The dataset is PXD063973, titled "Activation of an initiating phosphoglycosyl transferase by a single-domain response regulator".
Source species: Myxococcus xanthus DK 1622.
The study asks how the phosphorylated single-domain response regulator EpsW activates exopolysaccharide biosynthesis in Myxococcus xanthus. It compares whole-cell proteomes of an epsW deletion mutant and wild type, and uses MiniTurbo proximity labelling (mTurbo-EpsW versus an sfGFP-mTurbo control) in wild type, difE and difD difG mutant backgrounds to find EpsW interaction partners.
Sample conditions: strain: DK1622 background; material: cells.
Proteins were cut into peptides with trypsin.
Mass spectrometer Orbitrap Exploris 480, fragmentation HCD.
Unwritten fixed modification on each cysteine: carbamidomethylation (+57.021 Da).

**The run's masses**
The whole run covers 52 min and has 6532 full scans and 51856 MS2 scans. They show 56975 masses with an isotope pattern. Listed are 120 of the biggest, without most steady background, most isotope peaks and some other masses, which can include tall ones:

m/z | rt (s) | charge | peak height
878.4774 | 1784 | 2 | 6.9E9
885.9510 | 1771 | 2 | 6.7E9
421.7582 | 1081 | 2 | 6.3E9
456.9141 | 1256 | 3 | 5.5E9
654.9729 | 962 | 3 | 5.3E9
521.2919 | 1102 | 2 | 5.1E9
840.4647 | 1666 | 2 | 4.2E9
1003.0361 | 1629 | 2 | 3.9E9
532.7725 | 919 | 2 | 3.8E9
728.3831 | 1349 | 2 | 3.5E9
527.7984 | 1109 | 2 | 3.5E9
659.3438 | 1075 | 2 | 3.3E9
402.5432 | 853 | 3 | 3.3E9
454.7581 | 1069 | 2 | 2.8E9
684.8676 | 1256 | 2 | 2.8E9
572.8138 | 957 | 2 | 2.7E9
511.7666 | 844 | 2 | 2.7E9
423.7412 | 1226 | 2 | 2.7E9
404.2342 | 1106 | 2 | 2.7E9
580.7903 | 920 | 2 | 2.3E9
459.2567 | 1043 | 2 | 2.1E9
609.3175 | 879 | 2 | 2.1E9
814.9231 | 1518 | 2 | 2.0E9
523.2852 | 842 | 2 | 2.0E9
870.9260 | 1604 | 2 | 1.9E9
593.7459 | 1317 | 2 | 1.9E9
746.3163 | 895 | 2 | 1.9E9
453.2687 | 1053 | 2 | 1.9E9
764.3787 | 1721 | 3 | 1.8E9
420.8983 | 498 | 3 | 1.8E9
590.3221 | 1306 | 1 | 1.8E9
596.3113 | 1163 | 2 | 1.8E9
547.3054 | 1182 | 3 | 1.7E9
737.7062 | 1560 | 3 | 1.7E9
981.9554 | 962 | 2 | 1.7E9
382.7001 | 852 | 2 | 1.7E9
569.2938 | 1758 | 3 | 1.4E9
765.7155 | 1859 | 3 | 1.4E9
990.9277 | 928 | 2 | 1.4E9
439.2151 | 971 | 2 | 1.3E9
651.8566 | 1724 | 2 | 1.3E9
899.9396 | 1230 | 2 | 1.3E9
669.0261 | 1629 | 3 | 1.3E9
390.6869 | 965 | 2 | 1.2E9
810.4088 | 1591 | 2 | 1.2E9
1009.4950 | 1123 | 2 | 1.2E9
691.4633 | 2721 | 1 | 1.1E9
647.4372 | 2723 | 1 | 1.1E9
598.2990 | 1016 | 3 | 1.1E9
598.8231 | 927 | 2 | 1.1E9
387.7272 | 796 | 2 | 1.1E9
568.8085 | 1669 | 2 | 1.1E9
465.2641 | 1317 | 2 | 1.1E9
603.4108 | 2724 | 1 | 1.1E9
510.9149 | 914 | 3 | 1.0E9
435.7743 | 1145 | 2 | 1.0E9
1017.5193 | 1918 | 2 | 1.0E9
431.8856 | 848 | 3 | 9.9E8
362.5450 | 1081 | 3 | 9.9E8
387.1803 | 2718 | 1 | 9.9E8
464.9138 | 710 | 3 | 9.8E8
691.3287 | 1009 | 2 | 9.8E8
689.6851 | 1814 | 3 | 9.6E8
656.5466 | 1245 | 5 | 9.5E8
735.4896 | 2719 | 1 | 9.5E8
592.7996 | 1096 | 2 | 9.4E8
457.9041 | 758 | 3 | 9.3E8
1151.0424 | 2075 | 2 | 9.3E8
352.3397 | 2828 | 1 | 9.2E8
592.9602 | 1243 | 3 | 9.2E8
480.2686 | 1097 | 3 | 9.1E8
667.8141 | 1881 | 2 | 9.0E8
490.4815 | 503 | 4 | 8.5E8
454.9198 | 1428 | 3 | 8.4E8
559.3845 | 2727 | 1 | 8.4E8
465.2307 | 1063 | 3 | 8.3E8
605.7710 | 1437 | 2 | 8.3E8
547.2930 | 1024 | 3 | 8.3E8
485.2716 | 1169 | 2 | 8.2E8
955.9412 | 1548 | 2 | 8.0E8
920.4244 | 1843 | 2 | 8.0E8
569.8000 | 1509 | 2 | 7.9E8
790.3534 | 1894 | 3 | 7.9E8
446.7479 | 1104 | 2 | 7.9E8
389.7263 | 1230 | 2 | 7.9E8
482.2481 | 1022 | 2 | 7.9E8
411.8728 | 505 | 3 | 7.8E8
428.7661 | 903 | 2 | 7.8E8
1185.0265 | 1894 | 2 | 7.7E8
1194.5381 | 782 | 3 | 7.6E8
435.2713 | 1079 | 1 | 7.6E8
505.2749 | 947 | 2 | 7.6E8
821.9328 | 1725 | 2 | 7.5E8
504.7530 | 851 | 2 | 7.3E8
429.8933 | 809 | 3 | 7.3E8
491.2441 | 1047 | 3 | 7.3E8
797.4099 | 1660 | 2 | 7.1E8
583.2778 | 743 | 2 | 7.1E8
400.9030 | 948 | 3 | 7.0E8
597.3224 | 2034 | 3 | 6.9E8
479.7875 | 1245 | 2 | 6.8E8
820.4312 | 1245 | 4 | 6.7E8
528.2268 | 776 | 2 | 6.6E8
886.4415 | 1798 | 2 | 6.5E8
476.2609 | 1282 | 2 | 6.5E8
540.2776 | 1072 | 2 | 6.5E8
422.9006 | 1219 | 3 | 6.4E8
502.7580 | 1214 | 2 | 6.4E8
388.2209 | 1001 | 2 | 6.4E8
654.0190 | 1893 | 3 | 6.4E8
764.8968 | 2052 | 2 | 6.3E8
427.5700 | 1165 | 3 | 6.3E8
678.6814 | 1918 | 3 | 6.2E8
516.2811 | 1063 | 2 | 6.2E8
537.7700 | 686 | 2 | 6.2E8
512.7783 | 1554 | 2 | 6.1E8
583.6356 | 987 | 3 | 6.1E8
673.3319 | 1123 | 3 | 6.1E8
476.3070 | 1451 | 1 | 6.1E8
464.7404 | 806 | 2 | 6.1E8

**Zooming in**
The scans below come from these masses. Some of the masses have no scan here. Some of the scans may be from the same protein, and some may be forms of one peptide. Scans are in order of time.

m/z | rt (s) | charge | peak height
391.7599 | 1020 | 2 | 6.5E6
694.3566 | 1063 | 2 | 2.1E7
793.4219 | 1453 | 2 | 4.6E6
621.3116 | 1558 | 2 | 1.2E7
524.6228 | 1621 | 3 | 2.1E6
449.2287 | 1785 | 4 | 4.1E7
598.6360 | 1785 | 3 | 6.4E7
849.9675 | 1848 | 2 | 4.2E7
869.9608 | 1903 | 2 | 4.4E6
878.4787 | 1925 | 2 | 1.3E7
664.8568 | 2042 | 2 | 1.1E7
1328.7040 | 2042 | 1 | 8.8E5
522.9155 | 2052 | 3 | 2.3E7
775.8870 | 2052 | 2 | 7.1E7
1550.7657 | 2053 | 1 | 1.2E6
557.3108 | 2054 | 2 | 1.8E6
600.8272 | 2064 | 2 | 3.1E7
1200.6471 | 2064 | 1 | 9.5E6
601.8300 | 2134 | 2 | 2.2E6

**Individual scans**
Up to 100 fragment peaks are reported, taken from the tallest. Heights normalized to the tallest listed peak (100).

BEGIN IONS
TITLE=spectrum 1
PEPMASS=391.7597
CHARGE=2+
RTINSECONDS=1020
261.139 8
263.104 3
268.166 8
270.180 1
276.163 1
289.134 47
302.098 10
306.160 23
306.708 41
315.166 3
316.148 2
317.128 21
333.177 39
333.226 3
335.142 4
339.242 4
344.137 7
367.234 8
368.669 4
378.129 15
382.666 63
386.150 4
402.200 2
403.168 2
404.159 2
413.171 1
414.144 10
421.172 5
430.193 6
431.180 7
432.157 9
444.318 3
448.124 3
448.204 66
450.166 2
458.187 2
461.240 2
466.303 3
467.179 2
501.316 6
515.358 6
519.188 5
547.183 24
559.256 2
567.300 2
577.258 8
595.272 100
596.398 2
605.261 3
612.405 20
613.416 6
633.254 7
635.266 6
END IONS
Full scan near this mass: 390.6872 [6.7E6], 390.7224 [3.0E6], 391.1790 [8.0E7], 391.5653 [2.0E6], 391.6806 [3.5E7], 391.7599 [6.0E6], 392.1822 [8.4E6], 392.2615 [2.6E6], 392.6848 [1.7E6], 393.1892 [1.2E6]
Peaks accounted for: 268.17 b3, 306.71 y6(2+), 444.32 y4, 515.36 y5, 612.41 y6
Leading candidate: AVPAVVVK
Probability: 90%
From: Aminomethyltransferase (gcvT, Q1D7X4)

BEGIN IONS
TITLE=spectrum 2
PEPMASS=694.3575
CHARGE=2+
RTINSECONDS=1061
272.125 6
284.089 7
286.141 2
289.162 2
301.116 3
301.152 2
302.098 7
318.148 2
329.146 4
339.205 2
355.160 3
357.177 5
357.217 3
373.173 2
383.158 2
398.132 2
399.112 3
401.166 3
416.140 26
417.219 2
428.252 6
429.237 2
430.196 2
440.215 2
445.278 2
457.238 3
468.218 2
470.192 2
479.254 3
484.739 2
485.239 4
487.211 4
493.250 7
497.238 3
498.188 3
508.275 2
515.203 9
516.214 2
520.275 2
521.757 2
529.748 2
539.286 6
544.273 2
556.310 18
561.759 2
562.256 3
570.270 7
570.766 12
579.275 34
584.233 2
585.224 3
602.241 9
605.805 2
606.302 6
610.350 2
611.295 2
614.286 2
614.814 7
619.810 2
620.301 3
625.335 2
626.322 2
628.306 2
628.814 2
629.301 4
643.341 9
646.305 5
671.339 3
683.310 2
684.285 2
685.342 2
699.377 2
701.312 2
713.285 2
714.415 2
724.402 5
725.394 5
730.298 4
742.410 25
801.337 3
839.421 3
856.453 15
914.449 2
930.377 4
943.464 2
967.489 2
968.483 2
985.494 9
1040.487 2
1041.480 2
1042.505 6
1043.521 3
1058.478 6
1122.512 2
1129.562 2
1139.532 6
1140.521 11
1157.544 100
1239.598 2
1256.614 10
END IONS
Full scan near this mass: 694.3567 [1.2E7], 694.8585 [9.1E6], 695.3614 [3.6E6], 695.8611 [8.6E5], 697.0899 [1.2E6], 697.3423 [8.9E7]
Peaks accounted for: 272.13 int(GDV), 284.09 int(EGD-H2O), 301.12 int(NEG), 301.15 int(SVN), 302.10 int(EGD), 329.15 int(EAQ), 339.21 b3-H2O, 357.22 b3, 401.17 int(EGDV), 416.14 int(NEGD), 428.25 b4, 430.20 int(SVNE), 457.24 int(KEAQ), 484.74 b9-NH3(2+), 493.25 b9(2+), 521.76 b10(2+), 539.29 b5-NH3, 556.31 b5, 570.27 b11-H2O(2+), 570.77 b11-NH3(2+), 579.28 b11(2+), 619.81 b12-H2O(2+), 620.30 b12-NH3(2+), 625.34 b6-H2O, 626.32 b6-NH3, 628.81 b12(2+), 643.34 b6, 646.31 y6, 714.42 a7, 724.40 b7-H2O, 742.41 b7, 839.42 b8-NH3, 856.45 b8, 967.49 b9-H2O, 985.49 b9, 1139.53 b11-H2O, 1140.52 b11-NH3, 1157.54 b11, 1239.60 b12-NH3, 1256.61 b12
Leading candidate: VKEAQSVNEGDVL
Probability: 99%
From: Biotin/lipoic acid binding domain protein (MXAN_5594, Q1D0U0)

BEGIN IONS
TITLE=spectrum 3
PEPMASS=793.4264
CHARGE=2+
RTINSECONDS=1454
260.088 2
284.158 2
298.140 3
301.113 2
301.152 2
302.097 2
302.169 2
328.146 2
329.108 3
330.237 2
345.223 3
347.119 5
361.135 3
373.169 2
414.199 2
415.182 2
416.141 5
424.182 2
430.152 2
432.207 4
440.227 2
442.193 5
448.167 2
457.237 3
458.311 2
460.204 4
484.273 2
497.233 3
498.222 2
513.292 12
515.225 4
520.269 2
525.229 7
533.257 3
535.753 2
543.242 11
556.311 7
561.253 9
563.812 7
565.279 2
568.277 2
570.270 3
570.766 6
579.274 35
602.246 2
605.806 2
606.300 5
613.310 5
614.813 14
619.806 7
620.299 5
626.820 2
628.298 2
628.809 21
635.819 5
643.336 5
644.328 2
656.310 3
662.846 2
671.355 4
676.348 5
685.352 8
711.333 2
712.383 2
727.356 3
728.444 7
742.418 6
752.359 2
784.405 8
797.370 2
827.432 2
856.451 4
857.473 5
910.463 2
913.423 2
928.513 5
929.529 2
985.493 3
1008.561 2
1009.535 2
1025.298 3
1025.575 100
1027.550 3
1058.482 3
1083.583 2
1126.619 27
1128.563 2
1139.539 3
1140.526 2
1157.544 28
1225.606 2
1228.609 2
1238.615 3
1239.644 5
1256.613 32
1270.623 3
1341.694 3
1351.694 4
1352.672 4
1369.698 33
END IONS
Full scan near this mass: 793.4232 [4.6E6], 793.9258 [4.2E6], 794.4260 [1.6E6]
Relative to scan 2, this peptide measures about 198.14 Da heavier. Recurring here: scan 2's b5, b6, b8, b9, b11, b11(2+), b12 and b12(2+).
Peaks accounted for: 301.11 int(NEG), 301.15 int(SVN), 302.10 int(EGD), 330.24 y3, 416.14 int(NEGD), 457.24 int(KEAQ), 556.31 b5, 570.27 b11-H2O(2+), 570.77 b11-NH3(2+), 579.27 b11(2+), 619.81 b12-H2O(2+), 620.30 b12-NH3(2+), 628.81 b12(2+), 643.34 b6, 676.35 b13-H2O(2+), 685.35 b13(2+), 712.38 y7-H2O, 856.45 b8, 985.49 b9, 1139.54 b11-H2O, 1140.53 b11-NH3, 1157.54 b11, 1228.61 a12, 1256.61 b12, 1341.69 a13, 1351.69 b13-H2O, 1352.67 b13-NH3, 1369.70 b13
Leading candidate: VKEAQSVNEGDVLVV
Probability: 99%
From: Biotin/lipoic acid binding domain protein (MXAN_5594, Q1D0U0)

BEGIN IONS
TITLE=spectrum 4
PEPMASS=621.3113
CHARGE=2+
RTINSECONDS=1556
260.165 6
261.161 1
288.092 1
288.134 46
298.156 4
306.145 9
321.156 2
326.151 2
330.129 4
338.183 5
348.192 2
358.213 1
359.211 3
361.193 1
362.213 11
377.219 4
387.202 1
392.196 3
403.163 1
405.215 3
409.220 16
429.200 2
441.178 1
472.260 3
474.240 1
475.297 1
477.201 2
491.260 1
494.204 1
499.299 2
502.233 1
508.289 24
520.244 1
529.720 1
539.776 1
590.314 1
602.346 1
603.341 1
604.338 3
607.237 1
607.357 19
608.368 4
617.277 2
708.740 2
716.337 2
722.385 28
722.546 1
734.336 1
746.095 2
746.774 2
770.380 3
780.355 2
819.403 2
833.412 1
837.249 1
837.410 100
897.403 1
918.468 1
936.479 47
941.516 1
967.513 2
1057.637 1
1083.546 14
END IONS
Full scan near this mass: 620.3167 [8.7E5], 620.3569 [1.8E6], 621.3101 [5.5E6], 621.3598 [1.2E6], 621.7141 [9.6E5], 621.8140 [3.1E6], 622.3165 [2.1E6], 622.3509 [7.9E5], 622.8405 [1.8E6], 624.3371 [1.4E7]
Peaks accounted for: 288.13 b3-H2O, 306.15 b3, 321.16 y2-NH3, 330.13 int(VDD), 338.18 y2, 348.19 int(TFV), 377.22 a4, 387.20 b4-H2O, 392.20 y3-NH3, 405.22 b4, 409.22 y3, 429.20 int(VDDV), 477.20 int(FVDD), 491.26 y4-NH3, 502.23 b5-H2O, 508.29 y4, 520.24 b5, 607.36 y5, 722.39 y6, 734.34 b7, 819.40 y7-H2O, 833.41 b8, 837.41 y7, 918.47 y8-H2O, 936.48 y8, 1083.55 y9
Leading candidate: GTFVDDVVAYR
Probability: 99%
From: Aminomethyltransferase (gcvT, Q1D7X4)

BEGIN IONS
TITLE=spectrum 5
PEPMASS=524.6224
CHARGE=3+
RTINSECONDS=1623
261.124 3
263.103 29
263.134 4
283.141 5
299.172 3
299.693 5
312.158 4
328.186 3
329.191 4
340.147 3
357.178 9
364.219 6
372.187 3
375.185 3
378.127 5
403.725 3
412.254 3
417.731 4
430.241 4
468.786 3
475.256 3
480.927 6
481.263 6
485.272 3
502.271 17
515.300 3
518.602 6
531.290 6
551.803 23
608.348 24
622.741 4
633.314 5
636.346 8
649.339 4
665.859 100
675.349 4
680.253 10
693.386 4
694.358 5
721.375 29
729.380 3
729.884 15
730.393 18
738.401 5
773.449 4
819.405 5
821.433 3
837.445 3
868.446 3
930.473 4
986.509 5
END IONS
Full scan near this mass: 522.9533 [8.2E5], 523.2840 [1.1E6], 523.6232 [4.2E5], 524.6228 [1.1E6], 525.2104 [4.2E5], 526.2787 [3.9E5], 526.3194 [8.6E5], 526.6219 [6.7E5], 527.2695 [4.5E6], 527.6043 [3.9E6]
Peaks accounted for: 299.69 y5(2+), 328.19 int(DIV), 329.19 y3, 340.15 b3-NH3, 357.18 b3, 364.22 y6(2+), 475.26 int(DIVF), 502.27 y8(2+), 551.80 y9(2+), 608.35 y10(2+), 665.86 y11(2+), 721.38 y12-NH3(2+), 729.88 y12(2+), 986.51 y8-NH3
Leading candidate: LQDIVFEELRPGR
Probability: 99%
From: Lipoprotein (MXAN_7220, Q1CW90)

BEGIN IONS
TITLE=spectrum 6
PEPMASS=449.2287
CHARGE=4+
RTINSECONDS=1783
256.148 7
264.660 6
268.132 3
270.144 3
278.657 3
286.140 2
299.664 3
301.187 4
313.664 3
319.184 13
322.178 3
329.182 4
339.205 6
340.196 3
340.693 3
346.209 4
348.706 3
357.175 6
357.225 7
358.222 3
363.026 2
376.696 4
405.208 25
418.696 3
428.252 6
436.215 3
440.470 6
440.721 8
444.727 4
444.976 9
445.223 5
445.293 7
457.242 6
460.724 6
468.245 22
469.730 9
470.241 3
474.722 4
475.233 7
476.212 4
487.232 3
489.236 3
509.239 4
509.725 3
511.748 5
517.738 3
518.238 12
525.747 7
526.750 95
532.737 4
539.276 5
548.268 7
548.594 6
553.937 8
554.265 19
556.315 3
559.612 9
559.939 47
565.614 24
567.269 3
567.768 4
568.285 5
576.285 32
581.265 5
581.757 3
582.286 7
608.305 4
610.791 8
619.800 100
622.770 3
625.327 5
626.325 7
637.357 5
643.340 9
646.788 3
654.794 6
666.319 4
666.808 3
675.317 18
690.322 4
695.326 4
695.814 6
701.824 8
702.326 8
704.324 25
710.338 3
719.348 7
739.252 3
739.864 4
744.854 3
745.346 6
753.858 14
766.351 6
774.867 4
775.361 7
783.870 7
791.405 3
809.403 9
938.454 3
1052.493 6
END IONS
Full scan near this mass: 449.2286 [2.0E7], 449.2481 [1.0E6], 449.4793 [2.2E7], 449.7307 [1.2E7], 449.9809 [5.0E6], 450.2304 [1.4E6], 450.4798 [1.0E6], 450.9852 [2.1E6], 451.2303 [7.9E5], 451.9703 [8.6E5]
Compared with scan 2, the neutral mass is about 406.19 Da heavier. Recurring here: scan 2's b4, b5 and b6. Shifted by that mass: scan 2's y6 to 1052.49 (y10 here).
Peaks accounted for: 270.14 b5-NH3(2+), 278.66 b5(2+), 313.66 b6-NH3(2+), 322.18 b6(2+), 339.21 b3-H2O, 428.25 b4, 444.73 p-H2O(4+), 444.98 p-NH3(4+), 445.22 p-NH3(4+) isotope, 539.28 b5-NH3, 556.32 b5, 625.33 b6-H2O, 626.33 b6-NH3, 643.34 b6, 695.33 b13-H2O(2+), 695.81 b13-NH3(2+), 704.32 b13(2+), 744.85 b14-H2O(2+), 745.35 b14-NH3(2+), 753.86 b14(2+), 791.41 y8-H2O, 809.40 y8, 938.45 y9, 1052.49 y10
Leading candidate: VKEAQSVNEGDVLVVLG with a calcium ion in place of two protons (+37.947 Da); the site is not settled
Probability: 90%
From: Biotin/lipoic acid binding domain protein (MXAN_5594, Q1D0U0)

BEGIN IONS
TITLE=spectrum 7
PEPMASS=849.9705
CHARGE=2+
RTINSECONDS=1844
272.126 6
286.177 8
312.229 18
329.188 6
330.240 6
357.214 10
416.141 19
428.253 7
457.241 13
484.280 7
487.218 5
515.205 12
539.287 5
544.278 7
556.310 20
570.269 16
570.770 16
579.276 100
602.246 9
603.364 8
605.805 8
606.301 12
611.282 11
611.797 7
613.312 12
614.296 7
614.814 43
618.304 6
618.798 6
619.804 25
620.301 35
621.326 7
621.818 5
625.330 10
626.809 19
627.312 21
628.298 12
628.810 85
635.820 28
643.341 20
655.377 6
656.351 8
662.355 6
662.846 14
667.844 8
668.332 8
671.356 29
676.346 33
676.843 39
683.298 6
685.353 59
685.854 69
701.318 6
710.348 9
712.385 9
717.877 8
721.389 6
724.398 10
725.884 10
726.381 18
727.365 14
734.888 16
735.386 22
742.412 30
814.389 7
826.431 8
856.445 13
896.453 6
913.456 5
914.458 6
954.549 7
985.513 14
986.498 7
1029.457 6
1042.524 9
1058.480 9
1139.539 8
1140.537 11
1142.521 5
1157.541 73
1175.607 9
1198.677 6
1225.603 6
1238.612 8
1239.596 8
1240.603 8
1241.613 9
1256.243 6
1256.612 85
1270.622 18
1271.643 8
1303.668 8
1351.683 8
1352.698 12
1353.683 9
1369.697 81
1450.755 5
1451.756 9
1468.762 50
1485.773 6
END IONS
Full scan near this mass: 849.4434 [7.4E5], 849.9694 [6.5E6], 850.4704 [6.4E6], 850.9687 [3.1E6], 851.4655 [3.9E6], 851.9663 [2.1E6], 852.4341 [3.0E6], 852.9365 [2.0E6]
Against scan 3, this peptide measures about 113.09 Da heavier. The peaks in common include that scan's b6, b8, b11, b11(2+), b12, b12(2+), b13 and b13(2+).
Peaks accounted for: 272.13 int(GDV), 312.23 y3-H2O, 330.24 y3, 357.21 b3, 416.14 int(NEGD), 428.25 b4, 457.24 int(KEAQ), 539.29 b5-NH3, 556.31 b5, 570.27 b11-H2O(2+), 570.77 b11-NH3(2+), 579.28 b11(2+), 619.80 b12-H2O(2+), 620.30 b12-NH3(2+), 625.33 b6-H2O, 628.81 b12(2+), 643.34 b6, 676.35 b13-H2O(2+), 676.84 b13-NH3(2+), 685.35 b13(2+), 685.85 b13(2+) isotope, 724.40 b7-H2O, 725.88 b14-H2O(2+), 726.38 b14-NH3(2+), 734.89 b14(2+), 735.39 b14(2+) isotope, 742.41 b7, 856.45 b8, 1042.52 b10, 1139.54 b11-H2O, 1140.54 b11-H2O isotope, 1157.54 b11, 1238.61 b12-H2O, 1239.60 b12-NH3, 1240.60 b12-NH3 isotope, 1241.61 b12-NH3 2nd isotope, 1256.61 b12, 1351.68 b13-H2O, 1352.70 b13-H2O isotope, 1369.70 b13, 1450.76 b14-H2O, 1451.76 b14-NH3, 1468.76 b14
Leading candidate: VKEAQSVNEGDVLVVL
Probability: 99%
From: Biotin/lipoic acid binding domain protein (MXAN_5594, Q1D0U0)

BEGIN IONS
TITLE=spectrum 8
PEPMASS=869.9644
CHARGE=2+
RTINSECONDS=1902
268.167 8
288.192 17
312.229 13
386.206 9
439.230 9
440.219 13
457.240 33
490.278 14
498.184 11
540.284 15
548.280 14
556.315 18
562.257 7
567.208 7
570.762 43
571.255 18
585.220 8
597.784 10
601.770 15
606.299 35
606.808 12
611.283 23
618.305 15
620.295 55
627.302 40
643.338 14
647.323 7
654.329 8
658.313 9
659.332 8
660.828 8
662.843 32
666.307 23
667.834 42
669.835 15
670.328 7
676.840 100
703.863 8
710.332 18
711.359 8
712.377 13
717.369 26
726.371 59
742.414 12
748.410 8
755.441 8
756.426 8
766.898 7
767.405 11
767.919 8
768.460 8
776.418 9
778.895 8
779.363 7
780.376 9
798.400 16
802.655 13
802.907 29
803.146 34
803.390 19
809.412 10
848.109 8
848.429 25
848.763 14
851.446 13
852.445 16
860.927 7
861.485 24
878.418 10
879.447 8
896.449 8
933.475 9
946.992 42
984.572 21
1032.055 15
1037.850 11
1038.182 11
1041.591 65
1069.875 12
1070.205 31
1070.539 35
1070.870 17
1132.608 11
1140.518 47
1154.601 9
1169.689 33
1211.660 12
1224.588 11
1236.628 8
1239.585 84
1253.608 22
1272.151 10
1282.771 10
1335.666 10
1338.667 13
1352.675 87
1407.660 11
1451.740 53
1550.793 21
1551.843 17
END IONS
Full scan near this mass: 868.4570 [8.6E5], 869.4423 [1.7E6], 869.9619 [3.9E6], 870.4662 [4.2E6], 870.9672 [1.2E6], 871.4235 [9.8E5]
Compared with scan 7, the neutral mass is about 39.99 Da heavier. Shared peaks include scan 7's b5, b6 and b7.
Peaks accounted for: 288.19 y3, 312.23 int(VLV), 386.21 int(AQSV), 457.24 int(KEAQ), 556.32 b5, 562.26 b11-NH3(2+), 570.76 b11(2+), 611.28 b12-H2O(2+), 620.30 b12(2+), 643.34 b6, 667.83 b13-H2O(2+), 676.84 b13(2+), 717.37 b14-H2O(2+), 726.37 b14(2+), 742.41 b7, 766.90 b15-H2O(2+), 767.41 b15-NH3(2+), 1140.52 b11, 1239.59 b12, 1335.67 b13-NH3, 1352.68 b13, 1451.74 b14, 1550.79 b15
Leading candidate: VKEAQSVN(-nh3)EGDVLVVLG
Probability: 70%
From: Biotin/lipoic acid binding domain protein (MXAN_5594, Q1D0U0), if the peptide is right

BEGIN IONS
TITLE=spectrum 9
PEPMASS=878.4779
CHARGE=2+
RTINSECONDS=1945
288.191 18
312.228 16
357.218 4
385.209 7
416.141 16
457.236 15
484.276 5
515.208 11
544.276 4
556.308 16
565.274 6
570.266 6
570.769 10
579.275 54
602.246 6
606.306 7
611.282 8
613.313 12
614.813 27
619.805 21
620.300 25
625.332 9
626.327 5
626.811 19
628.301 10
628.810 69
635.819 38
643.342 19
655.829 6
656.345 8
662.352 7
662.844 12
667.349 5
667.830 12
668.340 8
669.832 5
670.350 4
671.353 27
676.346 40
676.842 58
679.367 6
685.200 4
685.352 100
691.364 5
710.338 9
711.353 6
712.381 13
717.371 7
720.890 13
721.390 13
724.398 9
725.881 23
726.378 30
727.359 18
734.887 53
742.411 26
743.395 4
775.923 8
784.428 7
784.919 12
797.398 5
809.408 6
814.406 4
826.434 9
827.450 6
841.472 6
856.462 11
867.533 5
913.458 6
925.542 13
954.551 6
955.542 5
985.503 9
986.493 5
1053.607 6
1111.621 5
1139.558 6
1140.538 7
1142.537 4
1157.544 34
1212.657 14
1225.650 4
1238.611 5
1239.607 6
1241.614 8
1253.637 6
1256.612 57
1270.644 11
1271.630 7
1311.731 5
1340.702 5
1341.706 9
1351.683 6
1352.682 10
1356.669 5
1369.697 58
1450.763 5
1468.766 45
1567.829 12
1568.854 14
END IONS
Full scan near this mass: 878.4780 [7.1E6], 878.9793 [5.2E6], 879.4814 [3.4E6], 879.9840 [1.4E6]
Against scan 6, this peptide measures about 37.94 Da lighter. Recurring here: that scan's b5 and b6. Shifted by that mass, divided by the ion's charge: scan 6's b13(2+) to 685.35, b14(2+) to 734.89.
Peaks accounted for: 288.19 y3, 312.23 int(VLV), 357.22 b3, 385.21 int(GDVL), 416.14 int(NEGD), 556.31 b5, 570.27 b11-H2O(2+), 570.77 b11-NH3(2+), 579.28 b11(2+), 619.81 b12-H2O(2+), 620.30 b12-NH3(2+), 625.33 b6-H2O, 628.81 b12(2+), 643.34 b6, 676.35 b13-H2O(2+), 676.84 b13-NH3(2+), 685.35 b13(2+), 724.40 b7-H2O, 725.88 b14-H2O(2+), 726.38 b14-NH3(2+), 734.89 b14(2+), 742.41 b7, 784.43 b15(2+), 856.46 b8, 985.50 b9, 1157.54 b11, 1238.61 b12-H2O, 1239.61 b12-H2O isotope, 1256.61 b12, 1341.71 a13, 1351.68 b13-H2O, 1352.68 b13-NH3, 1369.70 b13, 1450.76 b14-H2O, 1468.77 b14, 1567.83 b15
Leading candidate: VKEAQSVNEGDVLVVLG
Probability: 99%
From: Biotin/lipoic acid binding domain protein (MXAN_5594, Q1D0U0)

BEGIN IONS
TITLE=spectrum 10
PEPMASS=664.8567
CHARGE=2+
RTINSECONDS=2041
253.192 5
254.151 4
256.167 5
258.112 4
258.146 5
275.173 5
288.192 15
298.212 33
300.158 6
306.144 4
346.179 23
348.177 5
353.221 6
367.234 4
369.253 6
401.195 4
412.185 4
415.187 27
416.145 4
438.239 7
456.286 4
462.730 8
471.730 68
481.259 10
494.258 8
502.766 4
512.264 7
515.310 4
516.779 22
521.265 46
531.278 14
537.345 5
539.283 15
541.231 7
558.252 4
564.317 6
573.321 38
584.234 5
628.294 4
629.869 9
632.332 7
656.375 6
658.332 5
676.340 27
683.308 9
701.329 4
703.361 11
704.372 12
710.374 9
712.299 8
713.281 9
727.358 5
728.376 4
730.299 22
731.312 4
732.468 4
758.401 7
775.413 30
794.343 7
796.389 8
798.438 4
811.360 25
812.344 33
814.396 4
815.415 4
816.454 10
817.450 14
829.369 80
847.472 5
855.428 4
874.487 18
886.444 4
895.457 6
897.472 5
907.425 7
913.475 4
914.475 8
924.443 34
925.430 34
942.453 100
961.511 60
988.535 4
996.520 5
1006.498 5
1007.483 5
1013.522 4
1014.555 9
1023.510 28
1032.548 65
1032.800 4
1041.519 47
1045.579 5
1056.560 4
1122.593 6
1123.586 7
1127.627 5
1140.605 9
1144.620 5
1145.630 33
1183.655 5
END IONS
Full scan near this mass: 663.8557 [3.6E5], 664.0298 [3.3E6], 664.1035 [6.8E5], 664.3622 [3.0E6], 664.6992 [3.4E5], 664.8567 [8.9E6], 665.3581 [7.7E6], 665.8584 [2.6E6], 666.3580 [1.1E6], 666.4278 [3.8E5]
Compared with scan 9, this peptide measures about 427.24 Da lighter. The peaks in common include scan 9's y3. Shifted by that mass: that scan's b9 to 558.25 (b5 here), b11 to 730.30 (b7 here), b12 to 829.37 (b8 here), b13 to 942.45 (b9 here), b14 to 1041.52 (b10 here).
Peaks accounted for: 288.19 y3, 369.25 y4-H2O, 412.19 b4-NH3, 416.15 int(NEGD), 541.23 b5-NH3, 558.25 b5, 712.30 b7-H2O, 713.28 b7-NH3, 730.30 b7, 811.36 b8-H2O, 812.34 b8-NH3, 829.37 b8, 924.44 b9-H2O, 925.43 b9-NH3, 942.45 b9, 1013.52 a10, 1014.56 y10, 1023.51 b10-H2O, 1041.52 b10, 1122.59 b11-H2O, 1123.59 b11-H2O isotope
Leading candidate: QSVNEGDVLVVLG
Probability: 99%
From: Biotin/lipoic acid binding domain protein (MXAN_5594, Q1D0U0)

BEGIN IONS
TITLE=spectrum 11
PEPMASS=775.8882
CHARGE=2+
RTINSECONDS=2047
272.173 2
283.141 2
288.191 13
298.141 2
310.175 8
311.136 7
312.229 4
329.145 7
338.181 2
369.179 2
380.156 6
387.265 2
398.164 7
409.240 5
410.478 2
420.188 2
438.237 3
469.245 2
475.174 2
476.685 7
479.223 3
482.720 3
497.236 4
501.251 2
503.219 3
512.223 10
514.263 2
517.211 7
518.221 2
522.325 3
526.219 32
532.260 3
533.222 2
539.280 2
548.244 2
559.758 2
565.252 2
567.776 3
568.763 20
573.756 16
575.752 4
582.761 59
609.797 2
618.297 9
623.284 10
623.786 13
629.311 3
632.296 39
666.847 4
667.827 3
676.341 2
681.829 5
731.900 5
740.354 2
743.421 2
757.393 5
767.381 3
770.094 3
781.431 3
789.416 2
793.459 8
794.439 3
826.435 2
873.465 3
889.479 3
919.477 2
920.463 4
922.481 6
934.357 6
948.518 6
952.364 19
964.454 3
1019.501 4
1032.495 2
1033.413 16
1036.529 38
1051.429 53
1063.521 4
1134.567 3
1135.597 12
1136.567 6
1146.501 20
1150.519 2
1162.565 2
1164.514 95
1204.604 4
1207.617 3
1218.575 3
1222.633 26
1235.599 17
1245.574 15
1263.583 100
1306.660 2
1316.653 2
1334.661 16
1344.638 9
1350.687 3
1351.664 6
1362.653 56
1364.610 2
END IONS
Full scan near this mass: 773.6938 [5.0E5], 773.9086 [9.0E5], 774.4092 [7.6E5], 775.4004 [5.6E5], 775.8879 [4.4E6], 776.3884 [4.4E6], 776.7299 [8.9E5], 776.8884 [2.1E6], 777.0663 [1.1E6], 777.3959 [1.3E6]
Relative to scan 9, this peptide measures about 205.18 Da lighter. Recurring here: scan 9's y3. Moved by the same mass: scan 9's b11 to 952.36 (b9 here), b12 to 1051.43 (b10 here), b13 to 1164.51 (b11 here), b14 to 1263.58 (b12 here), b15 to 1362.65 (b13 here).
Peaks accounted for: 288.19 y3, 311.14 b3-H2O, 312.23 int(VLV), 329.15 b3, 387.27 y4, 398.16 b4-H2O, 497.24 b5-H2O, 767.38 p-NH3(2+), 922.48 y9, 934.36 b9-H2O, 952.36 b9, 1019.50 y10-NH3, 1033.41 b10-H2O, 1036.53 y10, 1051.43 b10, 1135.60 y11, 1146.50 b11-H2O, 1164.51 b11, 1222.63 y12, 1245.57 b12-H2O, 1263.58 b12, 1334.66 a13, 1344.64 b13-H2O, 1350.69 y13, 1362.65 b13
Leading candidate: EAQSVNEGDVLVVLG with a sodium ion in place of a proton (+21.982 Da) (unlocalised)
Probability: 90%
From: Biotin/lipoic acid binding domain protein (MXAN_5594, Q1D0U0)

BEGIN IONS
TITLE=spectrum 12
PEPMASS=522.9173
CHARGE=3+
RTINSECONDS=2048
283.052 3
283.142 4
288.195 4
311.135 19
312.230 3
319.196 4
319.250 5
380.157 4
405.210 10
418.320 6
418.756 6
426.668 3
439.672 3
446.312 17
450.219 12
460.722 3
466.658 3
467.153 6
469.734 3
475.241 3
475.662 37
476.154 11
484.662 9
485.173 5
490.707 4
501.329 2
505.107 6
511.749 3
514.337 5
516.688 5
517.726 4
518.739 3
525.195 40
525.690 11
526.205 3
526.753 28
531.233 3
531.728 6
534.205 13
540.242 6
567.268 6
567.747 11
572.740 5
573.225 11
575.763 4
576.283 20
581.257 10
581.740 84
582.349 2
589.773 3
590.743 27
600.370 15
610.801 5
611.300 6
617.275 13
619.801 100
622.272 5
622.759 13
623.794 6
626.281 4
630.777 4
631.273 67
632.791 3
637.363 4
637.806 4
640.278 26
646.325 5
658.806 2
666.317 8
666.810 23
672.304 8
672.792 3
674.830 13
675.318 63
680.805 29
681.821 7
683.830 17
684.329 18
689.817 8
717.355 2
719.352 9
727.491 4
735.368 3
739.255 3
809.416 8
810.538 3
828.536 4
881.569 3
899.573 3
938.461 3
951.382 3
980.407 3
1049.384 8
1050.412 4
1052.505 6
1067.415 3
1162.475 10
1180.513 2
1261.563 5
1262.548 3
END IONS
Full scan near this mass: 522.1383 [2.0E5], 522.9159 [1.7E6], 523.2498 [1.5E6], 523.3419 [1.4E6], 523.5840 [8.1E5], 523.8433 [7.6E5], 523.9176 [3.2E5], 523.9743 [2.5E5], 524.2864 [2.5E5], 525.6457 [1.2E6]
Peaks accounted for: 288.20 y3, 311.14 b3-H2O, 809.42 y8, 938.46 y9, 1049.38 b10-H2O, 1052.51 y10, 1067.42 b10, 1162.48 b11-H2O, 1261.56 b12-H2O, 1262.55 b12-NH3
Leading candidate: EAQSVNEGDVLVVLG, carrying a potassium ion in place of a proton (+37.956 Da) at an undetermined site
Probability: 40%
From: Biotin/lipoic acid binding domain protein (MXAN_5594, Q1D0U0), if the peptide is right

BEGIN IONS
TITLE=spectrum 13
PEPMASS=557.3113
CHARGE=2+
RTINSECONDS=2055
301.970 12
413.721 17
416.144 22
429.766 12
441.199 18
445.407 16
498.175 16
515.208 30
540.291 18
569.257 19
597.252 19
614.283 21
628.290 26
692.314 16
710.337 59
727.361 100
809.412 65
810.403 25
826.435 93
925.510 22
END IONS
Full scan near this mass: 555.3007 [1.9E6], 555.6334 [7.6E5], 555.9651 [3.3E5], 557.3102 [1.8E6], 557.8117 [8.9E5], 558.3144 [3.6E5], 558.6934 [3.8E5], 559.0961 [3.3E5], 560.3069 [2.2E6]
Relative to scan 10, this peptide measures about 215.09 Da lighter. Shifted by that mass: scan 10's b7 to 515.21 (b5 here), b8 to 614.28 (b6 here), b9 to 727.36 (b7 here), b10 to 826.44 (b8 here).
Peaks accounted for: 416.14 int(NEGD), 498.18 b5-NH3, 515.21 b5, 597.25 b6-NH3, 614.28 b6, 710.34 b7-NH3, 727.36 b7, 809.41 b8-NH3, 826.44 b8, 925.51 b9
Leading candidate: VNEGDVLVVLG
Probability: 99%
From: Biotin/lipoic acid binding domain protein (MXAN_5594, Q1D0U0)

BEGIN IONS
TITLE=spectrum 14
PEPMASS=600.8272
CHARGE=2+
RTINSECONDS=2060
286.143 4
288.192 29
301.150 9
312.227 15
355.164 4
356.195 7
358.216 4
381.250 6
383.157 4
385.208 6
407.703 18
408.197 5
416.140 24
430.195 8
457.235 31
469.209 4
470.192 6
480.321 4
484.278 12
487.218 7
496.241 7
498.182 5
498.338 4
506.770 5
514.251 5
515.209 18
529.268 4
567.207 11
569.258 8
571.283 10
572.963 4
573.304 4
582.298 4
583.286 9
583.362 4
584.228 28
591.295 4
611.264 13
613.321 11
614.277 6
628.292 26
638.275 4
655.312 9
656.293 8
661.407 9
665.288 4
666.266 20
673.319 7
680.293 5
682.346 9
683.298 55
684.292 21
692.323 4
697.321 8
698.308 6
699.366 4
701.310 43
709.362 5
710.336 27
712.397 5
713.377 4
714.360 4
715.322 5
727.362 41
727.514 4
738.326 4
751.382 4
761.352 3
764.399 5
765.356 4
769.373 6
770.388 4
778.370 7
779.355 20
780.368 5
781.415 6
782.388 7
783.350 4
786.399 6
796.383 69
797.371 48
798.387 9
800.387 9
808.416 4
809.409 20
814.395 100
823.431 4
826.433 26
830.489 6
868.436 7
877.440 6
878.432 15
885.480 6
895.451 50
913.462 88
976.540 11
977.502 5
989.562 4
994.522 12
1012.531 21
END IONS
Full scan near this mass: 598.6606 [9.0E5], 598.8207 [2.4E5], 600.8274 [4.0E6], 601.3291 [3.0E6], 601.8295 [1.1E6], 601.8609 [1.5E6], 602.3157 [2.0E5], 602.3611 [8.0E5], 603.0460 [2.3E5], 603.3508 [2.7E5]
Compared with scan 13, the neutral mass is about 87.03 Da heavier. Moved by the same mass: scan 13's b6 to 701.31 (b7 here), b7 to 814.40 (b8 here), b8 to 913.46 (b9 here), b9 to 1012.53 (b10 here).
Peaks accounted for: 288.19 y3, 301.15 b3, 312.23 int(VLV), 385.21 int(GDVL), 416.14 int(NEGD), 430.20 b4, 469.21 b5-H2O, 470.19 b5-NH3, 487.22 b5, 584.23 b6-H2O, 673.32 a7, 683.30 b7-H2O, 701.31 b7, 786.40 a8, 796.38 b8-H2O, 797.37 b8-NH3, 814.40 b8, 895.45 b9-H2O, 913.46 b9, 994.52 b10-H2O, 1012.53 b10
Leading candidate: SVNEGDVLVVLG
Probability: 99%
From: Biotin/lipoic acid binding domain protein (MXAN_5594, Q1D0U0)

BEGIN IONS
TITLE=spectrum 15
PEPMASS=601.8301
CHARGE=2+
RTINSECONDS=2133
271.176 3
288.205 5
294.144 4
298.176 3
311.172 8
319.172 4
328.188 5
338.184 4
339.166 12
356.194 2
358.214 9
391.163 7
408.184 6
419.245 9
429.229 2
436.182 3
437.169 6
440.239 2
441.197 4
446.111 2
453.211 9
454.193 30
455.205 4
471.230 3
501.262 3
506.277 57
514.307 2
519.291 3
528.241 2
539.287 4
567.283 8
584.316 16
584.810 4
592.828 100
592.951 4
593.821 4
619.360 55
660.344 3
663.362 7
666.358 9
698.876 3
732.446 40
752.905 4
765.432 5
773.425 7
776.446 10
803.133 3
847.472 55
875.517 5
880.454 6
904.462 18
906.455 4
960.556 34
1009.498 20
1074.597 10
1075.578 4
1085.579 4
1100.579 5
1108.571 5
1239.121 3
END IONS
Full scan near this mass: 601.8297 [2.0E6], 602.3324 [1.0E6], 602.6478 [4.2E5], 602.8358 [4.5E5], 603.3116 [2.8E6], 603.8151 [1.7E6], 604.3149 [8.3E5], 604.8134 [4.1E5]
Peaks accounted for: 271.18 y2-NH3, 288.21 y2, 338.18 b3-H2O, 339.17 b3-NH3, 356.19 b3, 358.21 y6-NH3(2+), 419.25 y3, 453.21 b4-H2O, 454.19 b4-NH3, 506.28 y4, 567.28 b5-NH3, 592.83 p-H2O(2+), 619.36 y5, 732.45 y6, 847.47 y7, 960.56 y8, 1074.60 y9
Leading candidate: QNLDLLSMLR
Probability: 99%
From: DUF1844 domain-containing protein (MXAN_5089, Q1D280)

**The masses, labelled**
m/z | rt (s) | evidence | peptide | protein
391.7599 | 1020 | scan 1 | AVPAVVVK | gcvT
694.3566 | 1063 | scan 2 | VKEAQSVNEGDVL | Biotin/lipoic acid binding domain protein (Q1D0U0)
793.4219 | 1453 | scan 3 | VKEAQSVNEGDVLVV | Biotin/lipoic acid binding domain protein (Q1D0U0)
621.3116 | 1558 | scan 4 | GTFVDDVVAYR | gcvT
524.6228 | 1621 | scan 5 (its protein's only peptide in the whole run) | LQDIVFEELRPGR | Lipoprotein (Q1CW90) (rests on one peptide)
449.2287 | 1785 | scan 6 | VKEAQSVNEGDVLVVLG with a calcium ion in place of two protons (+37.947 Da); the site is not settled | Biotin/lipoic acid binding domain protein (Q1D0U0)
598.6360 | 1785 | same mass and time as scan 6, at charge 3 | VKEAQSVNEGDVLVVLG plus a calcium ion in place of two protons (+37.947 Da), site not determined | Biotin/lipoic acid binding domain protein (Q1D0U0)
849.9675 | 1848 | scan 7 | VKEAQSVNEGDVLVVL | Biotin/lipoic acid binding domain protein (Q1D0U0)
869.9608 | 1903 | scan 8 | VKEAQSVN(-nh3)EGDVLVVLG (uncertain) | Biotin/lipoic acid binding domain protein (Q1D0U0), if the peptide is right
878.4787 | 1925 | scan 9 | VKEAQSVNEGDVLVVLG | Biotin/lipoic acid binding domain protein (Q1D0U0)
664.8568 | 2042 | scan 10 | QSVNEGDVLVVLG | Biotin/lipoic acid binding domain protein (Q1D0U0)
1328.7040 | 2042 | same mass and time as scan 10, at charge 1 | QSVNEGDVLVVLG | Biotin/lipoic acid binding domain protein (Q1D0U0)
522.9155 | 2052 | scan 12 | EAQSVNEGDVLVVLG + a potassium ion in place of a proton (+37.956 Da) (site open) (only a guess) | Biotin/lipoic acid binding domain protein (Q1D0U0), if the peptide is right
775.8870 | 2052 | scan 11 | EAQSVNEGDVLVVLG with a sodium ion in place of a proton (+21.982 Da); the site is not settled | Biotin/lipoic acid binding domain protein (Q1D0U0)
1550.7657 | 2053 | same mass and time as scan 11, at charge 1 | EAQSVNEGDVLVVLG with a sodium ion in place of a proton (+21.982 Da); the site is not settled | Biotin/lipoic acid binding domain protein (Q1D0U0)
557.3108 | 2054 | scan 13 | VNEGDVLVVLG | Biotin/lipoic acid binding domain protein (Q1D0U0)
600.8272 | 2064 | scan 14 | SVNEGDVLVVLG | Biotin/lipoic acid binding domain protein (Q1D0U0)
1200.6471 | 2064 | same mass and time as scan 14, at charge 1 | SVNEGDVLVVLG | Biotin/lipoic acid binding domain protein (Q1D0U0)
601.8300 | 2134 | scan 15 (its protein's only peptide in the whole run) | QNLDLLSMLR | DUF1844 domain-containing protein (Q1D280) (rests on one peptide)

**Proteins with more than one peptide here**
- Scans 1 and 4: 2 peptides of Aminomethyltransferase (gcvT, Q1D7X4). These scans cover residues 94-104 and 348-355 of its 362 residues.
- Scans 2, 3, 6, 7, 9, 10, 11, 13 and 14: 8 peptides of Biotin/lipoic acid binding domain protein (MXAN_5594, Q1D0U0). These scans cover residues 54-70 of its 70 residues. Scans 8 and 12 may belong here too.